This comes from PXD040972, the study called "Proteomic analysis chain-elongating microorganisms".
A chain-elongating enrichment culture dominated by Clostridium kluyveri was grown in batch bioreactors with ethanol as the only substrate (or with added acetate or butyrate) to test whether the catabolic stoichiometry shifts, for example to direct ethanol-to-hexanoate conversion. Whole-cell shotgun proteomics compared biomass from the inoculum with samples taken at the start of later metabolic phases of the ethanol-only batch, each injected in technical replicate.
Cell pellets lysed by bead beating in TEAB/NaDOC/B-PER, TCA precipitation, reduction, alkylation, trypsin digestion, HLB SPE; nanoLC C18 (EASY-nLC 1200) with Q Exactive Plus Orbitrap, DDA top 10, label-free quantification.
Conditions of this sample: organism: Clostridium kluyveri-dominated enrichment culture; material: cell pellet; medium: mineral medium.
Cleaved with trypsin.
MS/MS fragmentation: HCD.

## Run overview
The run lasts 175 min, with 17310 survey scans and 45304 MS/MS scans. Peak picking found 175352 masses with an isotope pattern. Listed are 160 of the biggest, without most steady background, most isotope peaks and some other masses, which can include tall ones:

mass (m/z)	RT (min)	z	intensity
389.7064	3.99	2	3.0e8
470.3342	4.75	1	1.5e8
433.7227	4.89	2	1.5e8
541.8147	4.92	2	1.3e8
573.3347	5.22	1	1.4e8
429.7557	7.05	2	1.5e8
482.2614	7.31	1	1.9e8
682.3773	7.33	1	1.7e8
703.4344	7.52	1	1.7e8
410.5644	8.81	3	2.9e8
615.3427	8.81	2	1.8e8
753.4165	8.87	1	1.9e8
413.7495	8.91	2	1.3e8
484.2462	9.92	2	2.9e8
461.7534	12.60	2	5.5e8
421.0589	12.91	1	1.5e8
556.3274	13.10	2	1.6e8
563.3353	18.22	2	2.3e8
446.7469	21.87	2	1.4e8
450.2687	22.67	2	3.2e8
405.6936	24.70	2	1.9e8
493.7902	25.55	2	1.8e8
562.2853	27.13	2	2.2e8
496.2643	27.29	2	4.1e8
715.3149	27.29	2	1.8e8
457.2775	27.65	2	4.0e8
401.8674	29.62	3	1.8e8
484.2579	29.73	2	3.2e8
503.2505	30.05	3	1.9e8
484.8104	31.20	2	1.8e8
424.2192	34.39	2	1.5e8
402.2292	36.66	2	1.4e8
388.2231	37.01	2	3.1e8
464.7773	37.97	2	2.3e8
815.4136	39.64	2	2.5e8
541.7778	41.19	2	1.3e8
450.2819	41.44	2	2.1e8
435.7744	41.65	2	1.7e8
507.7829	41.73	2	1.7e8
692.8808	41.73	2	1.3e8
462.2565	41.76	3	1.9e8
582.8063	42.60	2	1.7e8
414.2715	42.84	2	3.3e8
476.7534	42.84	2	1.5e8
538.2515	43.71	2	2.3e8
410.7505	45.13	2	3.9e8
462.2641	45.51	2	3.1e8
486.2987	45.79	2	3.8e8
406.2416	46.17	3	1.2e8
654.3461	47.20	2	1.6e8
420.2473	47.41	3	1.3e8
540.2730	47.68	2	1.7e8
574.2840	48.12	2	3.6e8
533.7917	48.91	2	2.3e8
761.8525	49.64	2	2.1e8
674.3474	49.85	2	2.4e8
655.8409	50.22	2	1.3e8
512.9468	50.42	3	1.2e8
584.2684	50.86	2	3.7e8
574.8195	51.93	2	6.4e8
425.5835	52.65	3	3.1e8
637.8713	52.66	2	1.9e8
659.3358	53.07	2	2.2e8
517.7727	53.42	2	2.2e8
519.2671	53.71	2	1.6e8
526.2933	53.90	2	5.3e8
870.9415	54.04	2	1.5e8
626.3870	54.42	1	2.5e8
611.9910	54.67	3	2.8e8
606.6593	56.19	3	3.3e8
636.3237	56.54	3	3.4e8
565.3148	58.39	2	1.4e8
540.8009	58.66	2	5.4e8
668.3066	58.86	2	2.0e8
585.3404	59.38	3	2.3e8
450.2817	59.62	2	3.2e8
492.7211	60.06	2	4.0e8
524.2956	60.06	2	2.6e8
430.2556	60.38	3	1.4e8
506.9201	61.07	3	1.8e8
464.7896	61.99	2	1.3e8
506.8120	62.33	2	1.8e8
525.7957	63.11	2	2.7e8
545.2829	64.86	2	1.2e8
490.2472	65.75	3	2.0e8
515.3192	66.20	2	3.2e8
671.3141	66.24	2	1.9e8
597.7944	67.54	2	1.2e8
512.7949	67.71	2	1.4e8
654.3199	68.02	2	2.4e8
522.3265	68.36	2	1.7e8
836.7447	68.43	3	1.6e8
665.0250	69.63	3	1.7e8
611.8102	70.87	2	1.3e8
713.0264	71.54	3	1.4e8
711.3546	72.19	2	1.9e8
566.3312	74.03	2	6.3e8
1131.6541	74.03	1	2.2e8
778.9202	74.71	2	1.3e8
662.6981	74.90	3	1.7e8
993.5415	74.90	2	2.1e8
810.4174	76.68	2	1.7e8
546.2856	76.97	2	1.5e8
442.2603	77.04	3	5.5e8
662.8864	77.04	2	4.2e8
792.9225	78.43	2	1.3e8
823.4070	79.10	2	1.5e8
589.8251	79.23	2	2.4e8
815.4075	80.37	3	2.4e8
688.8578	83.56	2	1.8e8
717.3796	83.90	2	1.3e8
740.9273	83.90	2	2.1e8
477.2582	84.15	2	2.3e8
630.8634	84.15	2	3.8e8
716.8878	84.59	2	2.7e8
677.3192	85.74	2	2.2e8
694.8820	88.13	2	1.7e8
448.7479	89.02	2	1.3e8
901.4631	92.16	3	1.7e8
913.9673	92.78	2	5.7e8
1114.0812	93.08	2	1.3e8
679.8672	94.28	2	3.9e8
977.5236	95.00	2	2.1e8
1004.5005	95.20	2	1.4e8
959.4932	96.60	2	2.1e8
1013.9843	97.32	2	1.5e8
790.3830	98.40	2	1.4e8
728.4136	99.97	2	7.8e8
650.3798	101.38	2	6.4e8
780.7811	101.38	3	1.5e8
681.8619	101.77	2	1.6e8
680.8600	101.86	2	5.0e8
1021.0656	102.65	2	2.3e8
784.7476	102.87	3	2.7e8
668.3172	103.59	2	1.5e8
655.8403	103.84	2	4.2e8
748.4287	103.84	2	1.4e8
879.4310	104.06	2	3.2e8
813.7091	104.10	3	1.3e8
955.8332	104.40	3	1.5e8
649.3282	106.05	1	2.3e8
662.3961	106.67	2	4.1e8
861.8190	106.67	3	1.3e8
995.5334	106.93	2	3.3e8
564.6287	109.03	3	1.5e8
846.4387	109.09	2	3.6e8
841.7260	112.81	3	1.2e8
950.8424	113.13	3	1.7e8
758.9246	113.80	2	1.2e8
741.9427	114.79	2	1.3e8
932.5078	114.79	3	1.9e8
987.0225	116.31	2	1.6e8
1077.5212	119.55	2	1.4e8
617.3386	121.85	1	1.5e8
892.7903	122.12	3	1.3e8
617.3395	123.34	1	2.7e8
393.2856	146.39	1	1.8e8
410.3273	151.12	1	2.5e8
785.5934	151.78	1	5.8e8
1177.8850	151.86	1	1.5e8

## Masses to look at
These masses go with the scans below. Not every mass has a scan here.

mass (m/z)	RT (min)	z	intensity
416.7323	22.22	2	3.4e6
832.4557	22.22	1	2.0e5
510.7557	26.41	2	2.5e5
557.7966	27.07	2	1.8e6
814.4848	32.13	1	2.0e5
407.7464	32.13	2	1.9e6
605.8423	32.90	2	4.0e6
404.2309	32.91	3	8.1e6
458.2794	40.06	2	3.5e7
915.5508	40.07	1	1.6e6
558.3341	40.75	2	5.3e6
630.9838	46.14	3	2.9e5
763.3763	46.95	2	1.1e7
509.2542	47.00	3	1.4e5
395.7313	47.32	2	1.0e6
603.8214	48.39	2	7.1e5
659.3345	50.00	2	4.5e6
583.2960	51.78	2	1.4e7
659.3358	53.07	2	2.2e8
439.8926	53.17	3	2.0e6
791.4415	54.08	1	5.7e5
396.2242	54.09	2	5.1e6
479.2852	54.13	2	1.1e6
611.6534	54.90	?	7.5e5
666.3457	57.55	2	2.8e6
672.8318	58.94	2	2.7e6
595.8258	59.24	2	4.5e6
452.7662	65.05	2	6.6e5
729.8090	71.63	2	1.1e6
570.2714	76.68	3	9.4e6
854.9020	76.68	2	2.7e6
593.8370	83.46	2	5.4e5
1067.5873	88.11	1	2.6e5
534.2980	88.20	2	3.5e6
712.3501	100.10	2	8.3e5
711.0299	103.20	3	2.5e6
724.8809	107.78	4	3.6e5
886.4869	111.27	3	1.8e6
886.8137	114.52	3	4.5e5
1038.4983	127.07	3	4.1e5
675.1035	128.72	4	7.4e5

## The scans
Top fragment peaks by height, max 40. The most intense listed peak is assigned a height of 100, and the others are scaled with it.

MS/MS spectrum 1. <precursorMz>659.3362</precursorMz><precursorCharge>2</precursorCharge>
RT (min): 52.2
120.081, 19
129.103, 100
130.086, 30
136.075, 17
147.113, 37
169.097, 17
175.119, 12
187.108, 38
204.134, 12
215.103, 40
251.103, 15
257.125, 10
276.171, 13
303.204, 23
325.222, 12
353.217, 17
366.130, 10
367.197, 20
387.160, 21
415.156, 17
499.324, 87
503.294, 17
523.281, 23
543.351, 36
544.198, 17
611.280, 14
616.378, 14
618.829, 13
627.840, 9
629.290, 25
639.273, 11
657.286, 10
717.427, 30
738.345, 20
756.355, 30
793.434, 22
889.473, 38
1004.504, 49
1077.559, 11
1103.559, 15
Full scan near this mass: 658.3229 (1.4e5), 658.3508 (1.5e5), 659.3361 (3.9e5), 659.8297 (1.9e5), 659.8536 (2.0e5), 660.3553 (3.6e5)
Annotation:
ion	m/z
y1	175.12
y4	503.29
y5	616.38
y6	717.43
y8	889.47
y9	1004.50
b2	215.10
a2	187.11
Likeliest peptide: VDVDGDTLTVQR - 0.99

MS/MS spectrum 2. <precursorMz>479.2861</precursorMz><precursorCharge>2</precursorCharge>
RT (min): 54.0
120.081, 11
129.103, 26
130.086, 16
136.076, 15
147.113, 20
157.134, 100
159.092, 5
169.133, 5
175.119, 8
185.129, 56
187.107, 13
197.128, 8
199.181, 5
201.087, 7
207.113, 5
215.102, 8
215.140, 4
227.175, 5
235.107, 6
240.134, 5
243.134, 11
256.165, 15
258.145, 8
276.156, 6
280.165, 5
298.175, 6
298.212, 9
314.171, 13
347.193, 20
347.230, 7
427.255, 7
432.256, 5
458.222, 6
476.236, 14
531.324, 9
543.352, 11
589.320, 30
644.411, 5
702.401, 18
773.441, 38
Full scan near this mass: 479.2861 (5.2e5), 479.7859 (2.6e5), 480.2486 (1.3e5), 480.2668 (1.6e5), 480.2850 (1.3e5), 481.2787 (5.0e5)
Annotation:
ion	m/z
y1	147.11
y2	276.16
y3	347.19
y4	476.24
y5	589.32
y6	702.40
y7	773.44
b2	185.13
b3	256.17
y1-18	129.10
y1-17	130.09
y2-18	258.15
y4-18	458.22
a2	157.13
internal LL-28	199.18
internal EA	201.09
internal LE-28	215.14
internal LL	227.18
internal LE	243.13
internal LAL	298.21
internal LEA	314.17
internal ALLE	427.26
Likeliest peptide: ALALLEAEK - 0.99

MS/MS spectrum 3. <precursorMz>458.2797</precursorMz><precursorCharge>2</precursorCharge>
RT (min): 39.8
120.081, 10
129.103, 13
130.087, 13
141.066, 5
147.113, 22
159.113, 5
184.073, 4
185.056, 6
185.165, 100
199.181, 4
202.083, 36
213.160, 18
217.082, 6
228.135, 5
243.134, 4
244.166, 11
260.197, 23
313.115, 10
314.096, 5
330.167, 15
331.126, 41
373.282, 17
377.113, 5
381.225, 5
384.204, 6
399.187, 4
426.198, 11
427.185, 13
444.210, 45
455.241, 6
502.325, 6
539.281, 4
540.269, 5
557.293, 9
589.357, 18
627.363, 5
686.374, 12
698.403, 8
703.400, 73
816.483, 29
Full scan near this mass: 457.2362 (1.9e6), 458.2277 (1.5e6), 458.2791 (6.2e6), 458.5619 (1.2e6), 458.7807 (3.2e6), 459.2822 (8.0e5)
Annotation:
ion	m/z
y1	147.11
y2	260.20
y3	373.28
y4	502.33
y5	589.36
y6	703.40
y7	816.48
b2	213.16
y1-18	129.10
y1-17	130.09
y6-17	686.37
a2	185.17
internal NS-18	184.07
internal NS	202.08
internal SE	217.08
internal LN	228.14
internal EL	243.13
internal NSE-18	313.12
internal SEL	330.17
internal NSE	331.13
internal LNSE	444.21
Likeliest peptide: VLNSELIK - 0.99

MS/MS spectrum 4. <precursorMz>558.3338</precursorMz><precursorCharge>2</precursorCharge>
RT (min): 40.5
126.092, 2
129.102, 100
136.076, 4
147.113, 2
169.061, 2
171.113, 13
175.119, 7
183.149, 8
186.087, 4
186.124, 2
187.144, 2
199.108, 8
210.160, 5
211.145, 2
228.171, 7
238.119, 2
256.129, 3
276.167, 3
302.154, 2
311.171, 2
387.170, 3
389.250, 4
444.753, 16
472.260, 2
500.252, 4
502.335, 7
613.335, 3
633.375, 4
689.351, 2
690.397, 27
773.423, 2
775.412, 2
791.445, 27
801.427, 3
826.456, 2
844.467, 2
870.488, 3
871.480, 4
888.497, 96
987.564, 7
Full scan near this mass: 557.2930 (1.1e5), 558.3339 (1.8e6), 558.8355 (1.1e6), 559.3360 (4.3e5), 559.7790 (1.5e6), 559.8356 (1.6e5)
Annotation:
ion	m/z
y1	175.12
y2	276.17
y3	389.25
y4	502.34
y5	633.38
y6	690.40
y7	791.45
y8	888.50
y8^2+	444.75
y9	987.56
b2	228.17
y8-18	870.49
b2-18	210.16
b2-17	211.15
internal PT-28	171.11
internal PT	199.11
internal PTG-18	238.12
internal PTG	256.13
internal GML	302.15
internal PTGM	387.17
internal PTGML	500.25
internal PTGMLI	613.34
Likeliest peptide: KVPTGMLITR - 0.99

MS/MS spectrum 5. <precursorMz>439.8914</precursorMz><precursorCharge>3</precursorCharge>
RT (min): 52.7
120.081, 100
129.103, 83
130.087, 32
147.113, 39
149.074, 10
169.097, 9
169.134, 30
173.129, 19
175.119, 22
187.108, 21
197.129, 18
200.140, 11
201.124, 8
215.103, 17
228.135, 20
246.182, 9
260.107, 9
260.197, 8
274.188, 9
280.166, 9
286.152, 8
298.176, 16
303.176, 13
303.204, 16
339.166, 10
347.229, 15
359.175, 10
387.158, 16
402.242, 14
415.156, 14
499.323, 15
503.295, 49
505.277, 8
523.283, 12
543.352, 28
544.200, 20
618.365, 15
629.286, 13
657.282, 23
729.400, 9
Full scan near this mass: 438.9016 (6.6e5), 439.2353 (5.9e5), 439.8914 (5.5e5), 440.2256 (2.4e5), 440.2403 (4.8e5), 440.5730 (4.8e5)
Same neutral mass as scan 1, in a different charge state and at about the same time. Shared peaks include scan 1's b2, y1 and y4.
Annotation:
ion	m/z
y1	175.12
y2	303.18
y3	402.24
y4	503.30
b2	215.10
y2-17	286.15
a2	187.11
Likeliest peptide: VDVDGDTLTVQR - 0.90

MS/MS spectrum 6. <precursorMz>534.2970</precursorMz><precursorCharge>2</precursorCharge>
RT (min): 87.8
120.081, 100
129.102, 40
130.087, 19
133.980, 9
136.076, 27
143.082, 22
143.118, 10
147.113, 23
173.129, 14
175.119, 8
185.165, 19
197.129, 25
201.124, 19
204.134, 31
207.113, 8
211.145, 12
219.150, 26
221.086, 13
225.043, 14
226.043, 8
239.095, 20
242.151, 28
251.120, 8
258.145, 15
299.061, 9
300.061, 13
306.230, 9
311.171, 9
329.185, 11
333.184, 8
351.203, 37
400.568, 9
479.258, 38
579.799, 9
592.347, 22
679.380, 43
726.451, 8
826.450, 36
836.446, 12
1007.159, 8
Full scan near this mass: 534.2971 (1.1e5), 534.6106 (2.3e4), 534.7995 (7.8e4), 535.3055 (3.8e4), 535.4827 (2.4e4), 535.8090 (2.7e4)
Annotation:
ion	m/z
y1	147.11
y2	204.13
y3	351.20
y5	479.26
y6	592.35
y7	679.38
y8	826.45
b2	143.08
b3	242.15
y1-18	129.10
y1-17	130.09
internal SI-28	173.13
internal SI	201.12
internal SIG	258.15
internal SIGA	329.19
imm(F)	120.08
Likeliest peptide: AAVFSIGAFGK - 0.99

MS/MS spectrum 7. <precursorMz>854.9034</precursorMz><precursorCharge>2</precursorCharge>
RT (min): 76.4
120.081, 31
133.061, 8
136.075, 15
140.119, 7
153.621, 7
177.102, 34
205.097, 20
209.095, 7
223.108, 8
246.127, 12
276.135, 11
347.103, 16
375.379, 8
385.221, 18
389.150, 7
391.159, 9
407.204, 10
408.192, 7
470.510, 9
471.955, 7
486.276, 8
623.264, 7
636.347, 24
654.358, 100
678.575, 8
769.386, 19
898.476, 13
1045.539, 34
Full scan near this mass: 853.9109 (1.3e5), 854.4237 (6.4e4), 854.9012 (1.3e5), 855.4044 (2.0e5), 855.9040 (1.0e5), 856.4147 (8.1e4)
Annotation:
ion	m/z
y3	385.22
y4	486.28
y6	654.36
y7	769.39
y9	1045.54
b2	205.10
b3	276.14
b4	391.16
y6-18	636.35
a2	177.10
internal ADC(cam)	347.10
internal DC(cam)I	389.15
internal PATH	407.20
imm(F)	120.08
imm(Y)	136.08
Likeliest peptide: GFADC(cam)IYLDPATHTK - 0.99

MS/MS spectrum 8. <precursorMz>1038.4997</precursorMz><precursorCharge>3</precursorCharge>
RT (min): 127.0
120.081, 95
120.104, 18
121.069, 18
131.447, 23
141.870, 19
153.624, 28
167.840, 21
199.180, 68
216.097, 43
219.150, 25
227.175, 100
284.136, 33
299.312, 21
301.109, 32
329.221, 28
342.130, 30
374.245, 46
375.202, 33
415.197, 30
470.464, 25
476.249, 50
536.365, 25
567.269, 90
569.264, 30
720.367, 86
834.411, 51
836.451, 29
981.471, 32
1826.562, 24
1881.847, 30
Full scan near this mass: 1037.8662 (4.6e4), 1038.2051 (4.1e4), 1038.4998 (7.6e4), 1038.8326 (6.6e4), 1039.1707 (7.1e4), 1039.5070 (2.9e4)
Annotation:
ion	m/z
y3	375.20
y4	476.25
y6	720.37
y7	834.41
y8	981.47
b3	415.20
imm(F)	120.08
Likeliest peptide: WDLLNQLN(deam)GAFSTGNTASQLFNPFTNNK - 0.35; alternatively WDLLNQLNGAFSTGN(deam)TASQLFNPFTNNK - 0.10; alternatively WDLLN(deam)QLNGAFSTGNTASQLFNPFTNNK - 0.10

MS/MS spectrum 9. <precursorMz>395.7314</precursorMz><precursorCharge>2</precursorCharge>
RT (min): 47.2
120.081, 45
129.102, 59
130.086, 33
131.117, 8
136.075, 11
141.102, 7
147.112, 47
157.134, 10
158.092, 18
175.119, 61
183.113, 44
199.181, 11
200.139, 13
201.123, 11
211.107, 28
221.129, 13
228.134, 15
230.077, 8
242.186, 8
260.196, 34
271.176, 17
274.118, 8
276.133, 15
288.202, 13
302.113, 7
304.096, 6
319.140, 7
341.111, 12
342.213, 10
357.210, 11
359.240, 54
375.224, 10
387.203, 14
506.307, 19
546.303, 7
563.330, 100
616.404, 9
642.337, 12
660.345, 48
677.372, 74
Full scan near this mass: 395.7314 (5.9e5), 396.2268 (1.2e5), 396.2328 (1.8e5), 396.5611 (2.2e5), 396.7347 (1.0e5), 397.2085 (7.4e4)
Annotation:
ion	m/z
y1	175.12
y2	288.20
y3	359.24
y4	506.31
y5	563.33
y6	677.37
b2	228.13
y1-17	158.09
y2-17	271.18
y3-17	342.21
y5-17	546.30
y6-17	660.35
b2-17	211.11
a2	200.14
internal GFA	276.13
internal NGF	319.14
imm(F)	120.08
Likeliest peptide: LNGFALR - 0.99

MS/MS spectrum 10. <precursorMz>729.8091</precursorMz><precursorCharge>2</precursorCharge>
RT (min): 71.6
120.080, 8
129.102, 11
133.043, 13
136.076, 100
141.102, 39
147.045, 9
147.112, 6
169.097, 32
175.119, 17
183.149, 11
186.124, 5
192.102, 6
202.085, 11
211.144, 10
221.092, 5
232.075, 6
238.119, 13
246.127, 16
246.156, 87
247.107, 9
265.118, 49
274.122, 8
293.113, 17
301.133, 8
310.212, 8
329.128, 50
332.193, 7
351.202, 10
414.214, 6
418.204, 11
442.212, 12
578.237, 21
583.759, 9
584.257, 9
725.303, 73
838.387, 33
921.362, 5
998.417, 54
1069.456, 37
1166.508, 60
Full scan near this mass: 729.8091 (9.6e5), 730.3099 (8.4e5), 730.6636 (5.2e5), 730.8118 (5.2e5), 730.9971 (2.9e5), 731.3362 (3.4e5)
Annotation:
ion	m/z
y1	175.12
y2	246.16
y4	418.20
y5	578.24
y6	725.30
y7	838.39
y8	998.42
y9	1069.46
y10	1166.51
y10^2+	583.76
b2	293.11
a2	265.12
internal PA-28	141.10
internal PA	169.10
internal AC(cam)	232.08
internal C(cam)I-28	246.13
internal C(cam)I	274.12
internal PAC(cam)	329.13
internal PAC(cam)I	442.21
imm(F)	120.08
imm(C(cam))	133.04
imm(Y)	136.08
y10^2+ iso1	584.26
Likeliest peptide: YEPAC(cam)IFC(cam)GDAR - 0.99

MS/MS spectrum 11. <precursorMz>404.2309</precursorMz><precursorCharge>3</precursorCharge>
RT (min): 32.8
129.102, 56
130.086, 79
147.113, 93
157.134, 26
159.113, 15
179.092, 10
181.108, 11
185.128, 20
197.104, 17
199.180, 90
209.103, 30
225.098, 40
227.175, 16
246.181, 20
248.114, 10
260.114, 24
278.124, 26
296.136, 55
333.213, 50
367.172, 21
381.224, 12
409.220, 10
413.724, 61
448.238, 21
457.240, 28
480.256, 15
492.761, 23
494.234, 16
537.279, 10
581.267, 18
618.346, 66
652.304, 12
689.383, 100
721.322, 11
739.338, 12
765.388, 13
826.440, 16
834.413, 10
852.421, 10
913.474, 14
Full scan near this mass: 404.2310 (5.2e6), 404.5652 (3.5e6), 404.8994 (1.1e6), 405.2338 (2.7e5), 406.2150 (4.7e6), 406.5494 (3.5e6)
Annotation:
ion	m/z
y1	147.11
y2	246.18
y3	333.21
y4	448.24
y6	618.35
y7	689.38
y8	826.44
y8^2+	413.72
y9	913.47
y9^2+	457.24
y10^2+	492.76
b2	227.18
y1-18	129.10
y1-17	130.09
a2	199.18
internal LA-28	157.13
internal HA-28	181.11
internal LA	185.13
internal SH-28	197.10
internal HA	209.10
internal SH	225.10
internal ASH-18	278.12
internal ASH	296.14
internal ASHA	367.17
internal LASH	409.22
Likeliest peptide: ILASHAGLDSVK - 0.99

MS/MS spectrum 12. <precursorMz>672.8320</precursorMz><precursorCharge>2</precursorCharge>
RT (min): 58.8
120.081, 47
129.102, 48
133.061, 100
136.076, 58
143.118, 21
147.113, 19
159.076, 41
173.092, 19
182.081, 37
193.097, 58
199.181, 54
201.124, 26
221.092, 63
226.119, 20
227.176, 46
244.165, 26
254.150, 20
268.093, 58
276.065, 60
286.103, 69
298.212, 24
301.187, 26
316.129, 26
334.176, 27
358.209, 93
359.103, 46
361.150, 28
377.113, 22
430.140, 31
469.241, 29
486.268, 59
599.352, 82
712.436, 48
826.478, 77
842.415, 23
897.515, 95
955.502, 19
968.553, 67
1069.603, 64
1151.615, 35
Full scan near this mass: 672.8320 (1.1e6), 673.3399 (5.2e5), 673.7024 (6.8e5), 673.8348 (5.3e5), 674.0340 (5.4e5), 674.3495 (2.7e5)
Annotation:
ion	m/z
y1	147.11
y2	244.17
y3	301.19
y4	358.21
y5	486.27
y6	599.35
y7	712.44
y8	826.48
y9	897.52
y10	968.55
y11	1069.60
b2	276.07
b3	377.11
y1-18	129.10
y5-17	469.24
b3-18	359.10
b4-18	430.14
internal TA	173.09
internal LL-28	199.18
internal LL	227.18
Likeliest peptide: DC(cam)TAANLLQGGPK - 0.99

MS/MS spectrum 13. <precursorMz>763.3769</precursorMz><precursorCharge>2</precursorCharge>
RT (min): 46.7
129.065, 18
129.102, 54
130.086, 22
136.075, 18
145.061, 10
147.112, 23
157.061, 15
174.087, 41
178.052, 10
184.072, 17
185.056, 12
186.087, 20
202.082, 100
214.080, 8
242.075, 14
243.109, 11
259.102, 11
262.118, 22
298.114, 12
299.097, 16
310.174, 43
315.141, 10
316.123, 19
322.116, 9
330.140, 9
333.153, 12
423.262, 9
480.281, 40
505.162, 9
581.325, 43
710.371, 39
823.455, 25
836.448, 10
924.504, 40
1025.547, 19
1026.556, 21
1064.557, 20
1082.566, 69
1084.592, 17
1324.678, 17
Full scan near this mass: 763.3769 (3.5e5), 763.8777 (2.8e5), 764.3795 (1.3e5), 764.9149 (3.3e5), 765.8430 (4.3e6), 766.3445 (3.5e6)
Annotation:
ion	m/z
y1	147.11
y2	310.17
y3	423.26
y4	480.28
y5	581.33
y6	710.37
y7	823.46
y8	924.50
y9	1025.55
y10	1082.57
y13	1324.68
b2	202.08
b3	259.10
b4	316.12
y1-18	129.10
y1-17	130.09
y10-18	1064.56
b2-18	184.07
b2-17	185.06
b3-17	242.08
b4-18	298.11
b4-17	299.10
a2	174.09
internal SG	145.06
internal GQ	186.09
internal GGQ	243.11
internal SGGQ	330.14
imm(Y)	136.08
y9 iso1	1026.56
Likeliest peptide: NSGGQGTTIETGLYK - 0.99

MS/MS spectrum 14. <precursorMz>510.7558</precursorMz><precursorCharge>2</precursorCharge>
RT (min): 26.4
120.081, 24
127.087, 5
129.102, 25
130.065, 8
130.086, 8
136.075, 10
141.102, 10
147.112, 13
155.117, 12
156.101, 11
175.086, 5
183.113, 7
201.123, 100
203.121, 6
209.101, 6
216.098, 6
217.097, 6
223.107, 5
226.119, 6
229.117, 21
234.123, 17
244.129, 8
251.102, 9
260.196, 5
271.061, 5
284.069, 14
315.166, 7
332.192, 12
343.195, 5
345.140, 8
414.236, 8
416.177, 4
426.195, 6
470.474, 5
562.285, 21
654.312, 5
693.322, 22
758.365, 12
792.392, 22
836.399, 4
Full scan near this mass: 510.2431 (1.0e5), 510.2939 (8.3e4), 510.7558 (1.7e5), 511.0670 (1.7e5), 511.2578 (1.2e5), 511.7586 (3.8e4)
Annotation:
ion	m/z
y1	147.11
y3	332.19
y5	562.29
y6	693.32
y7	792.39
b2	229.12
y1-18	129.10
y1-17	130.09
y3-17	315.17
a2	201.12
internal TEN	345.14
internal TENA	416.18
Likeliest peptide: DIVMTENAK - 0.99

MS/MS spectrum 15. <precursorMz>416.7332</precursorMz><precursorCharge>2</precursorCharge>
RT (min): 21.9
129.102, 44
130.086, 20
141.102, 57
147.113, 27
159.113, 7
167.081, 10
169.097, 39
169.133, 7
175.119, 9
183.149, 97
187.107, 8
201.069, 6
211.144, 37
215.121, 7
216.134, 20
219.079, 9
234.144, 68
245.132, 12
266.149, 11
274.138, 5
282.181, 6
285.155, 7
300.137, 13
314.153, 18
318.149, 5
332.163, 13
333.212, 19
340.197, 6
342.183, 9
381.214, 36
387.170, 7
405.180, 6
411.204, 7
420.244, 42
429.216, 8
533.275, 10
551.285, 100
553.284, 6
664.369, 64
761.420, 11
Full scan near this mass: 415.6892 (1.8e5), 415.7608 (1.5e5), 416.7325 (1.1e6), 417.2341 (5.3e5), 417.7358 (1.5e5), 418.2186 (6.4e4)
Annotation:
ion	m/z
y1	147.11
y2	234.14
y3	333.21
y4	420.24
y5	551.29
y6	664.37
y7	761.42
y7^2+	381.21
b2	169.10
b3	282.18
y1-18	129.10
y1-17	130.09
y2-18	216.13
y5-18	533.28
a2	141.10
internal SV-28	159.11
internal PI-28	183.15
internal SV	187.11
internal MS-18	201.07
internal PI	211.14
internal MS	219.08
internal IM	245.13
internal SVS	274.14
internal MSV-18	300.14
internal IMS-18	314.15
internal MSV	318.15
internal IMS	332.16
internal PIM	342.18
internal MSVS	405.18
internal PIMS	429.22
Likeliest peptide: APIMSVSK - 0.99

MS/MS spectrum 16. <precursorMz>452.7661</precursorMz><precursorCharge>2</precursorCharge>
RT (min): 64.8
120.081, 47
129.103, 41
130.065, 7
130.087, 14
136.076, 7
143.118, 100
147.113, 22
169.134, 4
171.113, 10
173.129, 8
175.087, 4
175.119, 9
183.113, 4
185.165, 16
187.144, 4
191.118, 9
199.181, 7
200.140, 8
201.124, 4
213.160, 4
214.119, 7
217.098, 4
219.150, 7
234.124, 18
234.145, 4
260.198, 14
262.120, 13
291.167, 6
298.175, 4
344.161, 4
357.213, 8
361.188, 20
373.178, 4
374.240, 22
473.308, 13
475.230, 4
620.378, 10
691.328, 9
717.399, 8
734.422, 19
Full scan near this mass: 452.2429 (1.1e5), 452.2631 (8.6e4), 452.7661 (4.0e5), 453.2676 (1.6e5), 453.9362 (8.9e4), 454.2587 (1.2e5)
Annotation:
ion	m/z
y1	147.11
y2	260.20
y3	374.24
y4	473.31
y5	620.38
y6	734.42
b2	171.11
y1-18	129.10
y1-17	130.09
y3-17	357.21
y6-17	717.40
a2	143.12
internal VN	214.12
internal NF-28	234.12
internal NF	262.12
internal NFV	361.19
internal NFVN	475.23
imm(F)	120.08
Likeliest peptide: GINFVNLK - 0.98

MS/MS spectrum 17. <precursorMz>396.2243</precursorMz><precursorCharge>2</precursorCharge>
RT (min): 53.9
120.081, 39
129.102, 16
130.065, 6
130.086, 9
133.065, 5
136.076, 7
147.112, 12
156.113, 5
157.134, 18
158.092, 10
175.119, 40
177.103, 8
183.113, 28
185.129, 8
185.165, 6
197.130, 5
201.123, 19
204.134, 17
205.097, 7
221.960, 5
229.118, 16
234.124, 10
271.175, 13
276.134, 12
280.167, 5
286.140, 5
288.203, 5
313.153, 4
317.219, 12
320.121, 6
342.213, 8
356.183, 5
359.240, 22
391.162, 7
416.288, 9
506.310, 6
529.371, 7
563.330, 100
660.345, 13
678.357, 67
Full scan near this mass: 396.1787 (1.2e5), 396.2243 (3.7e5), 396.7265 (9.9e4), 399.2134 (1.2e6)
Compared with scan 9, this peptide measures about 0.99 Da heavier. Shared peaks include scan 9's y1, y2, y3, y4 and y5. Moved by the same mass: that scan's b2 to 229.12, y6 to 678.36.
Annotation:
ion	m/z
y1	175.12
y2	288.20
y3	359.24
y4	506.31
y5	563.33
y6	678.36
b2	229.12
b3	286.14
y1-17	158.09
y2-17	271.18
y3-17	342.21
a2	201.12
internal AL-28	157.13
internal GF-28	177.10
internal AL	185.13
internal GF	205.10
internal GFA	276.13
internal N(deam)GFA	391.16
imm(F)	120.08
Likeliest peptide: LN(deam)GFALR - 0.99

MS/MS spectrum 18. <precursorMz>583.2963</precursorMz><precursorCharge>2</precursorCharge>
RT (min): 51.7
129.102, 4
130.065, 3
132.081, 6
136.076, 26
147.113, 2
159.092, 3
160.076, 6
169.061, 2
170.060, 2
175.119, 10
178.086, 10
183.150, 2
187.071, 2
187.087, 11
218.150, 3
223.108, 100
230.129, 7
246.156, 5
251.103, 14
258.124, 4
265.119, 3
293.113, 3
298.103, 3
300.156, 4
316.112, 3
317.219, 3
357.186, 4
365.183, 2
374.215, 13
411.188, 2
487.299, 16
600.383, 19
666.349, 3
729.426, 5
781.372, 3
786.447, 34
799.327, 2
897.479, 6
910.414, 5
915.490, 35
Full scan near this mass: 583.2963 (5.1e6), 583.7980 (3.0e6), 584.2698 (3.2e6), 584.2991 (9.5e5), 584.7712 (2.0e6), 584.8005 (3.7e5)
Annotation:
ion	m/z
y1	175.12
y2	246.16
y3	374.22
y4	487.30
y5	600.38
y6	729.43
y7	786.45
y8	915.49
b2	251.10
y3-17	357.19
y8-18	897.48
a2	223.11
internal EG-18	169.06
internal EG	187.07
internal YE-28	265.12
internal YE	293.11
internal EGE-18	298.10
internal GEL	300.16
internal EGE	316.11
imm(Y)	136.08
Likeliest peptide: SYEGELIQAR - 0.99
Another precursor seems to contribute: AWEDGYEVAK (2+, m/z 584.27): y1 147.11, y2 218.15, b2 258.12, y3 317.22, y6 666.35, y7 781.37, y8 910.41

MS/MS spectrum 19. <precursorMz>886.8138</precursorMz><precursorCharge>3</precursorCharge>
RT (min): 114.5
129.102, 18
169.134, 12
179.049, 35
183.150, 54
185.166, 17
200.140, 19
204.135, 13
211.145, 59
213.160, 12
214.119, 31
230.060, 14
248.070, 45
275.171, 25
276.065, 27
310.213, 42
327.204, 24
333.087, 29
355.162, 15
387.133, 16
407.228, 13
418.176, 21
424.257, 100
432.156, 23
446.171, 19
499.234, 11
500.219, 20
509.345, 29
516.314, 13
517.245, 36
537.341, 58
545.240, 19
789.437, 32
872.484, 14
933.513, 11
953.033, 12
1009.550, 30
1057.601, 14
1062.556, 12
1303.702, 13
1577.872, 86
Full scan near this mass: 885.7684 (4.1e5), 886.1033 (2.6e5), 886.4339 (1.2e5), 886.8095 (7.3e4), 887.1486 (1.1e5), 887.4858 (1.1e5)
Annotation:
ion	m/z
y2	204.14
y3	275.17
y5	516.31
y8	872.48
y9	1009.55
y15	1577.87
y15^2+	789.44
y20^2+	1057.60
b4	432.16
b5	545.24
a2	129.10
a5	517.25
internal PIV	310.21
internal IVN	327.20
internal GN(deam)C(cam)	333.09
internal PIVN	424.26
internal GN(deam)C(cam)L	446.17
internal PIVNI	537.34
Likeliest peptide: VGN(deam)C(cam)LPIVNIPVGTTIHNIELQAGK - 0.85

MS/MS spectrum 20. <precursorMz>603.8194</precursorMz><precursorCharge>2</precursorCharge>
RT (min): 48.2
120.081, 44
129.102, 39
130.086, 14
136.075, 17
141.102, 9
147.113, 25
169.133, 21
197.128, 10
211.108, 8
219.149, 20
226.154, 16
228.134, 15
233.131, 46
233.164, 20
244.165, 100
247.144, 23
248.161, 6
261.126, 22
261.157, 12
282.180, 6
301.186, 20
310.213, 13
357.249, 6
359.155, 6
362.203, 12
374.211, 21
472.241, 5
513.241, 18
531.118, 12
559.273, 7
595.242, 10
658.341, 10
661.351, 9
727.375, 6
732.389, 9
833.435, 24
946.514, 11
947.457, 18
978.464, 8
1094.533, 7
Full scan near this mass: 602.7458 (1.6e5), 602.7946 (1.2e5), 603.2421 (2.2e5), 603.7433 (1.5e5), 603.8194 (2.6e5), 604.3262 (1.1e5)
Annotation:
ion	m/z
y1	147.11
y2	261.16
y3	362.20
y6	661.35
y7	732.39
y8	833.44
y9	946.51
b2	261.13
b3	374.21
y1-18	129.10
y1-17	130.09
b2-64	197.13
b3-64	310.21
a2	233.13
internal TAGE	359.16
Likeliest peptide: M(ox)LITAGEITNK - 0.90

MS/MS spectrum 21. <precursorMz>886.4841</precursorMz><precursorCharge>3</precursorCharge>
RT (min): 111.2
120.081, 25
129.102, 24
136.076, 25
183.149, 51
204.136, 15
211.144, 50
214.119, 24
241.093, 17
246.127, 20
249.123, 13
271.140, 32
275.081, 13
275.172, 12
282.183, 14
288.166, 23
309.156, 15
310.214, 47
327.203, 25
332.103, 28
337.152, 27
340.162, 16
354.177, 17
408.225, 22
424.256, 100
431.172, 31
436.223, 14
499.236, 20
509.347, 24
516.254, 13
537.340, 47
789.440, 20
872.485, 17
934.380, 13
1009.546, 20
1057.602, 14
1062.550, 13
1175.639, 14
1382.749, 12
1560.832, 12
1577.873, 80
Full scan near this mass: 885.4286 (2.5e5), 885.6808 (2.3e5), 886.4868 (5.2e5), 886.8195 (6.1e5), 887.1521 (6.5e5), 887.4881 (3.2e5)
Against scan 19, the neutral mass is about 0.99 Da lighter. Recurring here: that scan's y2, y3, y8, y9, y15, y15^2+ and y20^2+. Shifted by that mass: scan 19's b4 to 431.17.
Annotation:
ion	m/z
y2	204.14
y3	275.17
y8	872.49
y9	1009.55
y15	1577.87
y15^2+	789.44
y20^2+	1057.60
b3	271.14
b4	431.17
y15-17	1560.83
a2	129.10
internal PIV	310.21
internal IVN	327.20
internal GNC(cam)	332.10
internal PIVN	424.26
internal PIVNI	537.34
Likeliest peptide: VGNC(cam)LPIVNIPVGTTIHNIELQAGK - 0.90

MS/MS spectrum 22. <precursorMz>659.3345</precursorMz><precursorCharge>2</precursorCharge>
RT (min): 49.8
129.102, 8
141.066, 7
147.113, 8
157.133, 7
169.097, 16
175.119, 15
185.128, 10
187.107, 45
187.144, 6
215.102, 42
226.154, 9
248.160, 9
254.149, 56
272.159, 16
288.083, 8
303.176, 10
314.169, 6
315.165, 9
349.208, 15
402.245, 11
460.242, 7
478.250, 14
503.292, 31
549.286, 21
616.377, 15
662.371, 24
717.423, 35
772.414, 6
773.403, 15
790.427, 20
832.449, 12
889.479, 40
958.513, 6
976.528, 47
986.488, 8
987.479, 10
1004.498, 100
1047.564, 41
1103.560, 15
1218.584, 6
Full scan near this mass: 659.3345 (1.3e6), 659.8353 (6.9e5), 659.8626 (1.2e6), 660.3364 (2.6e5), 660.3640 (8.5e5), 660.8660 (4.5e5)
The same neutral mass as scan 5, in a different charge state, but 3 min earlier. The peaks in common include scan 5's b2, y1, y2, y3 and y4.
Annotation:
ion	m/z
y1	175.12
y2	303.18
y3	402.25
y4	503.29
y5	616.38
y6	717.42
y7	832.45
y8	889.48
y9	1004.50
y10	1103.56
y11	1218.58
b2	215.10
b3	314.17
y9-18	986.49
y9-17	987.48
a2	187.11
internal DGD	288.08
Likeliest peptide: VDVDGDTLTVQR - 0.99

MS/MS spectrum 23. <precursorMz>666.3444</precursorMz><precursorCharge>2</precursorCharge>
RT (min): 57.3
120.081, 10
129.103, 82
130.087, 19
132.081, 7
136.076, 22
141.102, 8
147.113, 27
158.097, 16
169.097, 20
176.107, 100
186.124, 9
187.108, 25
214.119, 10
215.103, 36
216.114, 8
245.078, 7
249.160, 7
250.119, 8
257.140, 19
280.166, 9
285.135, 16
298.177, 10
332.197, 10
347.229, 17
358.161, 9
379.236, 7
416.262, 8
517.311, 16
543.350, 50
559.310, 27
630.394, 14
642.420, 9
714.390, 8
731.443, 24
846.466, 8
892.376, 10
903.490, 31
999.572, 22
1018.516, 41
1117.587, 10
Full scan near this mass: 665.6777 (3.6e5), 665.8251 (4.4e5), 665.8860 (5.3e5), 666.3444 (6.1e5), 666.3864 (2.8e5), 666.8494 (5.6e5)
Relative to scan 1, this peptide measures about 14.02 Da heavier. Shared peaks include that scan's b2. Shifted by that mass: that scan's y4 to 517.31, y5 to 630.39, y6 to 731.44, y8 to 903.49, y9 to 1018.52.
Annotation:
ion	m/z
y3	416.26
y4	517.31
y5	630.39
y6	731.44
y7	846.47
y8	903.49
y9	1018.52
y10	1117.59
b2	215.10
a2	187.11
Likeliest peptide: VDVDGDTLTVQR(me) - 0.85

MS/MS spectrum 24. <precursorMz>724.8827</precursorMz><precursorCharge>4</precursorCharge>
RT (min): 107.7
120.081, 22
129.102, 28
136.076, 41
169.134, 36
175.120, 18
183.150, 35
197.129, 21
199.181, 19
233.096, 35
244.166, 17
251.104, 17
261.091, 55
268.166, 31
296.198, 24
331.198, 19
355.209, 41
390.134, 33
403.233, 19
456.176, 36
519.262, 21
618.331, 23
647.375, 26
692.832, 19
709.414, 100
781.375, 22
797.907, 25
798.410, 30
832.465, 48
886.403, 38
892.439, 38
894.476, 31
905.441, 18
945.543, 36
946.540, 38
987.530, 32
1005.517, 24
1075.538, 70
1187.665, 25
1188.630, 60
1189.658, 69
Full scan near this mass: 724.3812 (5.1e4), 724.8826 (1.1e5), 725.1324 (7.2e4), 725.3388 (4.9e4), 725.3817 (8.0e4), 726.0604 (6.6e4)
Annotation:
ion	m/z
y1	175.12
y6	709.41
y6^2+	355.21
y12^2+	692.83
y14^2+	797.91
b7	905.44
b9	1075.54
b10	1188.63
y18-17^2+	987.53
internal PIG	268.17
internal PDQD	456.18
imm(Y)	136.08
y14^2+ iso1	798.41
Likeliest peptide: LEDRYDIVALLPIGYPDQDPSPRPR at M+1 - 0.90

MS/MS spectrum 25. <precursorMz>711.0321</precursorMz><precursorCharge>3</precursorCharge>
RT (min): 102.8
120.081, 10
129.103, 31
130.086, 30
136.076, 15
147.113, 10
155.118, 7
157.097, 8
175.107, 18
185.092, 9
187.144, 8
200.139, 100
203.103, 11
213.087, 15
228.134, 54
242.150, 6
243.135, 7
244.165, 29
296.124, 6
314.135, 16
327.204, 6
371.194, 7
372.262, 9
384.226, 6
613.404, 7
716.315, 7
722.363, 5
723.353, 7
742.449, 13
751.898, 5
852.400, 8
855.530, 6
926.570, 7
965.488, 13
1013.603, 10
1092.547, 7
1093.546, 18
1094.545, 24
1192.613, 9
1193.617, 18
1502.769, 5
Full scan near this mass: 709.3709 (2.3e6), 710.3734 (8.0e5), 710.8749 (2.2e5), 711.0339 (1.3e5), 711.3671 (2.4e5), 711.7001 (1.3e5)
Annotation:
ion	m/z
y1	147.11
y2	244.17
y3	372.26
y5	613.40
y6	742.45
y7	855.53
y8	926.57
y9	1013.60
y14	1502.77
y14^2+	751.90
b2	203.10
y1-18	129.10
y1-17	130.09
b2-18	185.09
a2	175.11
internal TPD-18	296.12
internal TPD	314.14
internal IEQ	371.19
Likeliest peptide: TTPDTLSSDAESAIEQLKPK - 0.99

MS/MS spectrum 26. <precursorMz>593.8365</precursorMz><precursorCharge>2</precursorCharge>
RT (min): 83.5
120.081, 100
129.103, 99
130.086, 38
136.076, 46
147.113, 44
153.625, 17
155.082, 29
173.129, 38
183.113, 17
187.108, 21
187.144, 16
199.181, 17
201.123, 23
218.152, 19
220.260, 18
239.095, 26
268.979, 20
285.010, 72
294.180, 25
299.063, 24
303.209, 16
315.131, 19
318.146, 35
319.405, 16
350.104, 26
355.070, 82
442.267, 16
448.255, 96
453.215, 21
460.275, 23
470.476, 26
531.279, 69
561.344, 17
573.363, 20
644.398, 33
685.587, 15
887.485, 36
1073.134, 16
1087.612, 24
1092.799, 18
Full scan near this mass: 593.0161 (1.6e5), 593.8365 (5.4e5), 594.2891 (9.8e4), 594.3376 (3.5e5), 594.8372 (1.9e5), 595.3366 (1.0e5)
Annotation:
ion	m/z
y1	147.11
y2	218.15
y4	460.28
y5	573.36
y6	644.40
y8	887.49
y10	1087.61
b2	187.11
y1-18	129.10
y1-17	130.09
y2-17	201.12
y4-18	442.27
internal NEA	315.13
Likeliest peptide: VSINEAIELAK - 0.99

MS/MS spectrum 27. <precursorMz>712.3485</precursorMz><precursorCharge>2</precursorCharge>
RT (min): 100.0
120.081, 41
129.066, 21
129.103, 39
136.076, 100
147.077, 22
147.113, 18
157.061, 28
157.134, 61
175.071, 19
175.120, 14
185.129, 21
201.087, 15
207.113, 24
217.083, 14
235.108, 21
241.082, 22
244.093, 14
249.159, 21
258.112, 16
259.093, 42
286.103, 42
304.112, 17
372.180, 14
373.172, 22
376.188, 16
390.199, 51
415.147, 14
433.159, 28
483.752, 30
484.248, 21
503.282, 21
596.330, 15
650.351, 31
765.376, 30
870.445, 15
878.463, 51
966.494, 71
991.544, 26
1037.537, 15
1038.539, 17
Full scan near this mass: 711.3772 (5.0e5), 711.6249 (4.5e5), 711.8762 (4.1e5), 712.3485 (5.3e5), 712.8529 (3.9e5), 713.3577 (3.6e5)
Annotation:
ion	m/z
y1	147.11
y3	390.20
y4	503.28
y5	650.35
y6	765.38
y7	878.46
y8	991.54
b2	175.07
b3	304.11
b4	433.16
y1-18	129.10
y3-17	373.17
b2-18	157.06
b3-18	286.10
b4-18	415.15
a2	147.08
internal SE	217.08
internal EE-18	241.08
internal NE	244.09
internal EE	259.09
internal LDF	376.19
imm(F)	120.08
Likeliest peptide: SSEEILDFINEK - 0.99

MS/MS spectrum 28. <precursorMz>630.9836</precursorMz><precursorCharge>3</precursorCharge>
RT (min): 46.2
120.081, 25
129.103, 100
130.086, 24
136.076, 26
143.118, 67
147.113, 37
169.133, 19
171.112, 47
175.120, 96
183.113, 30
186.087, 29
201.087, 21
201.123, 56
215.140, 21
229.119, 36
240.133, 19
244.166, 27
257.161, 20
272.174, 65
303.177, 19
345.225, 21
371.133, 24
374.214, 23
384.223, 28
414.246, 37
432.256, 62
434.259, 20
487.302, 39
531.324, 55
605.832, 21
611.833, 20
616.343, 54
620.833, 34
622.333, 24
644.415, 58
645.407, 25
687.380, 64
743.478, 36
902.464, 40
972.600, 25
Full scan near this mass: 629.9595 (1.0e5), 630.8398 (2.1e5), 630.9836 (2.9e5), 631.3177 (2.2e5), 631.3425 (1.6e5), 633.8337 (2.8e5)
Annotation:
ion	m/z
y1	175.12
y2	303.18
y3	374.21
y4	487.30
y5	616.34
y6	687.38
y8	902.46
b2	171.11
a2	143.12
internal VGQV	384.22
Likeliest peptide: AVGQVSM(ox)TAQSQAELAQR - 0.90

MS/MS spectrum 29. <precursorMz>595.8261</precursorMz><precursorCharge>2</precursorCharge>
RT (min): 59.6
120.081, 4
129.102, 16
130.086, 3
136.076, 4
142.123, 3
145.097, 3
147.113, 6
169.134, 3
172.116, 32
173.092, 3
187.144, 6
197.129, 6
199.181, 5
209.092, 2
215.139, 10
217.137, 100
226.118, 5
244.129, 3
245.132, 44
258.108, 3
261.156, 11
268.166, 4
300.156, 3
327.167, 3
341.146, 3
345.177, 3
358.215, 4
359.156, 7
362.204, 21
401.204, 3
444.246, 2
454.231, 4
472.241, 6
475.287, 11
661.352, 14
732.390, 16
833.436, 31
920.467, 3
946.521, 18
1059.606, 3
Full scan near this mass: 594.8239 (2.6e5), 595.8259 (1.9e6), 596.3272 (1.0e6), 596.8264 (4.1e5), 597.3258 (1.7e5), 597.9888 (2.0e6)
Compared with scan 20, the neutral mass is about 15.99 Da lighter. The peaks in common include scan 20's y1, y2, y3, y6, y7, y8 and y9. Shifted by that mass: that scan's b2 to 245.13, b3 to 358.22.
Annotation:
ion	m/z
y1	147.11
y2	261.16
y3	362.20
y4	475.29
y6	661.35
y7	732.39
y8	833.44
y9	946.52
y10	1059.61
b2	245.13
b3	358.22
y1-18	129.10
y1-17	130.09
y2-17	244.13
y3-17	345.18
a2	217.14
internal TA-28	145.10
internal TA	173.09
internal IT-28	187.14
internal IT-18	197.13
internal IT	215.14
internal AGE	258.11
internal GEI	300.16
internal TAGE	359.16
internal GEIT	401.20
Likeliest peptide: MLITAGEITNK - 0.99

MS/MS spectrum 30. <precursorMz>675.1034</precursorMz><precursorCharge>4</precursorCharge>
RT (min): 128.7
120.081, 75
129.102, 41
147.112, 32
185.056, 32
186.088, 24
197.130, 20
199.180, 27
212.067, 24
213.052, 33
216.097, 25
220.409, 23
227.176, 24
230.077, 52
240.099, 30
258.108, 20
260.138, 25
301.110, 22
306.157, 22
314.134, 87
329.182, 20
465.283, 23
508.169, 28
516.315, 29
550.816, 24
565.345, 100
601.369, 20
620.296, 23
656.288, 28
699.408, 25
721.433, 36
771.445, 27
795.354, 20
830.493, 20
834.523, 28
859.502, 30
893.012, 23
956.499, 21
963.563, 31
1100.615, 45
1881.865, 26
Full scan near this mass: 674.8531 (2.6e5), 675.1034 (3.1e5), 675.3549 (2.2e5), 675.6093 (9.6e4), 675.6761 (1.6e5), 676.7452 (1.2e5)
Annotation:
ion	m/z
y1	147.11
y5	565.35
y7	721.43
y8	834.52
y9	963.56
y10	1100.62
y10^2+	550.82
y14^2+	771.45
b2	230.08
b6	656.29
y1-18	129.10
b2-18	212.07
b2-17	213.05
internal PAH	306.16
internal PTD	314.13
internal ITN	329.18
Likeliest peptide: DNPTDLEQEITNIIHEIGVPAHIK at M+1 - 0.90

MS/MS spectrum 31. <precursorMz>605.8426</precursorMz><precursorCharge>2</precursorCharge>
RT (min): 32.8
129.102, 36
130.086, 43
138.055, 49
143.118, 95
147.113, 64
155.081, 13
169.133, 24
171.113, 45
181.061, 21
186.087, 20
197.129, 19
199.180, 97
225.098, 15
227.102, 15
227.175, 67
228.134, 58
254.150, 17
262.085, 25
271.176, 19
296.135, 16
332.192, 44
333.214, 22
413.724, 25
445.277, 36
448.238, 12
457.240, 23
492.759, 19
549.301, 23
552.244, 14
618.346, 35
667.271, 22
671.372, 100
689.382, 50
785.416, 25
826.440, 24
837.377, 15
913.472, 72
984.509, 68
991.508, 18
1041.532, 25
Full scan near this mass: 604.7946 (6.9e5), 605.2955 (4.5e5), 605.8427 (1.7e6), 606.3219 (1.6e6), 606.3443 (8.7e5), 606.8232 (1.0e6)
Same neutral mass as scan 11, at another charge and at about the same time. Shared peaks include that scan's y4, y6, y7, y8, y8^2+, y9, y9^2+ and y10^2+.
Annotation:
ion	m/z
y1	147.11
y3	333.21
y4	448.24
y6	618.35
y7	689.38
y8	826.44
y8^2+	413.72
y9	913.47
y9^2+	457.24
y10	984.51
y10^2+	492.76
y11^2+	549.30
b2	227.18
y1-18	129.10
y1-17	130.09
y7-18	671.37
a2	199.18
internal GL-28	143.12
internal GL	171.11
internal SH	225.10
internal ASH	296.14
Likeliest peptide: ILASHAGLDSVK - 0.99

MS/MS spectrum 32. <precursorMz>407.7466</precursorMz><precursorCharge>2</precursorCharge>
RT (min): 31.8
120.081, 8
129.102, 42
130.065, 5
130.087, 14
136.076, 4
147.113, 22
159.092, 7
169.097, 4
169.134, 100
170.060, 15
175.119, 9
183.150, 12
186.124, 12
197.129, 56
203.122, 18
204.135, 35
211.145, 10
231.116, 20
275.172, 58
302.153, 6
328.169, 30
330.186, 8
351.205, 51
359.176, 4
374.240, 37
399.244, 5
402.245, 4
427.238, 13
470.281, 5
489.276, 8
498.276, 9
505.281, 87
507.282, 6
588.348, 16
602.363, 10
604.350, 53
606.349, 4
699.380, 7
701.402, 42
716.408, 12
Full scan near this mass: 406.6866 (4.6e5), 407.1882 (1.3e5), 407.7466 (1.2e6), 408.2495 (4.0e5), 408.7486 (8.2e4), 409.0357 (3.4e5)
Annotation:
ion	m/z
y1	147.11
y2	204.14
y3	275.17
y4	374.24
y5	505.28
y6	604.35
y7	701.40
y7^2+	351.21
b2	211.15
y1-18	129.10
y1-17	130.09
y2-18	186.12
a2	183.15
internal PV-28	169.13
internal PV	197.13
internal VM-28	203.12
internal VM	231.12
internal MVA	302.15
internal PVM	328.17
internal VMV	330.19
internal MVAG	359.18
internal PVMV	427.24
internal PVMVA	498.28
Likeliest peptide: IPVMVAGK - 0.99

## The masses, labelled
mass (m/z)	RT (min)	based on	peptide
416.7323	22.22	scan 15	APIMSVSK
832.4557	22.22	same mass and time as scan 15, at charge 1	APIMSVSK
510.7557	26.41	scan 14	DIVMTENAK
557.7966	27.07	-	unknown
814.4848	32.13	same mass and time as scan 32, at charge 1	IPVMVAGK
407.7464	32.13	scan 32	IPVMVAGK
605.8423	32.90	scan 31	ILASHAGLDSVK
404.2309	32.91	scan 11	ILASHAGLDSVK
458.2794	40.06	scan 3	VLNSELIK
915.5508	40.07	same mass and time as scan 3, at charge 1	VLNSELIK
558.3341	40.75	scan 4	KVPTGMLITR
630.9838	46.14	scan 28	AVGQVSM(ox)TAQSQAELAQR
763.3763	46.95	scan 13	NSGGQGTTIETGLYK
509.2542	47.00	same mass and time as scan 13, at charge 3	NSGGQGTTIETGLYK
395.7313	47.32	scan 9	LNGFALR
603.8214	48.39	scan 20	M(ox)LITAGEITNK
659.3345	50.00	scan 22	VDVDGDTLTVQR
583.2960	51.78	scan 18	SYEGELIQAR
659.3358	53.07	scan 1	VDVDGDTLTVQR
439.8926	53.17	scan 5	VDVDGDTLTVQR
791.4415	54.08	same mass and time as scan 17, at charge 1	LN(deam)GFALR
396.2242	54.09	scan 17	LN(deam)GFALR
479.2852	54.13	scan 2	ALALLEAEK
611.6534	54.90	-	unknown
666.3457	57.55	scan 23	VDVDGDTLTVQR(me)
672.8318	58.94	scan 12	DC(cam)TAANLLQGGPK
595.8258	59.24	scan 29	MLITAGEITNK
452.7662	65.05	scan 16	GINFVNLK
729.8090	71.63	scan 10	YEPAC(cam)IFC(cam)GDAR
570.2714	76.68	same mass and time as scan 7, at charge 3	GFADC(cam)IYLDPATHTK
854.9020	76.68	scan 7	GFADC(cam)IYLDPATHTK
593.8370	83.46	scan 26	VSINEAIELAK
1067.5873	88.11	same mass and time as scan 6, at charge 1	AAVFSIGAFGK
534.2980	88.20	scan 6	AAVFSIGAFGK
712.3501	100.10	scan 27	SSEEILDFINEK
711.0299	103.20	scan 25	TTPDTLSSDAESAIEQLKPK
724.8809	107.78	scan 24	LEDRYDIVALLPIGYPDQDPSPRPR at M+1
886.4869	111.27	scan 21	VGNC(cam)LPIVNIPVGTTIHNIELQAGK
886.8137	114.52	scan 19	VGN(deam)C(cam)LPIVNIPVGTTIHNIELQAGK
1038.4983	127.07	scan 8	WDLLNQLN(deam)GAFSTGNTASQLFNPFTNNK (only a guess)
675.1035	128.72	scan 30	DNPTDLEQEITNIIHEIGVPAHIK at M+1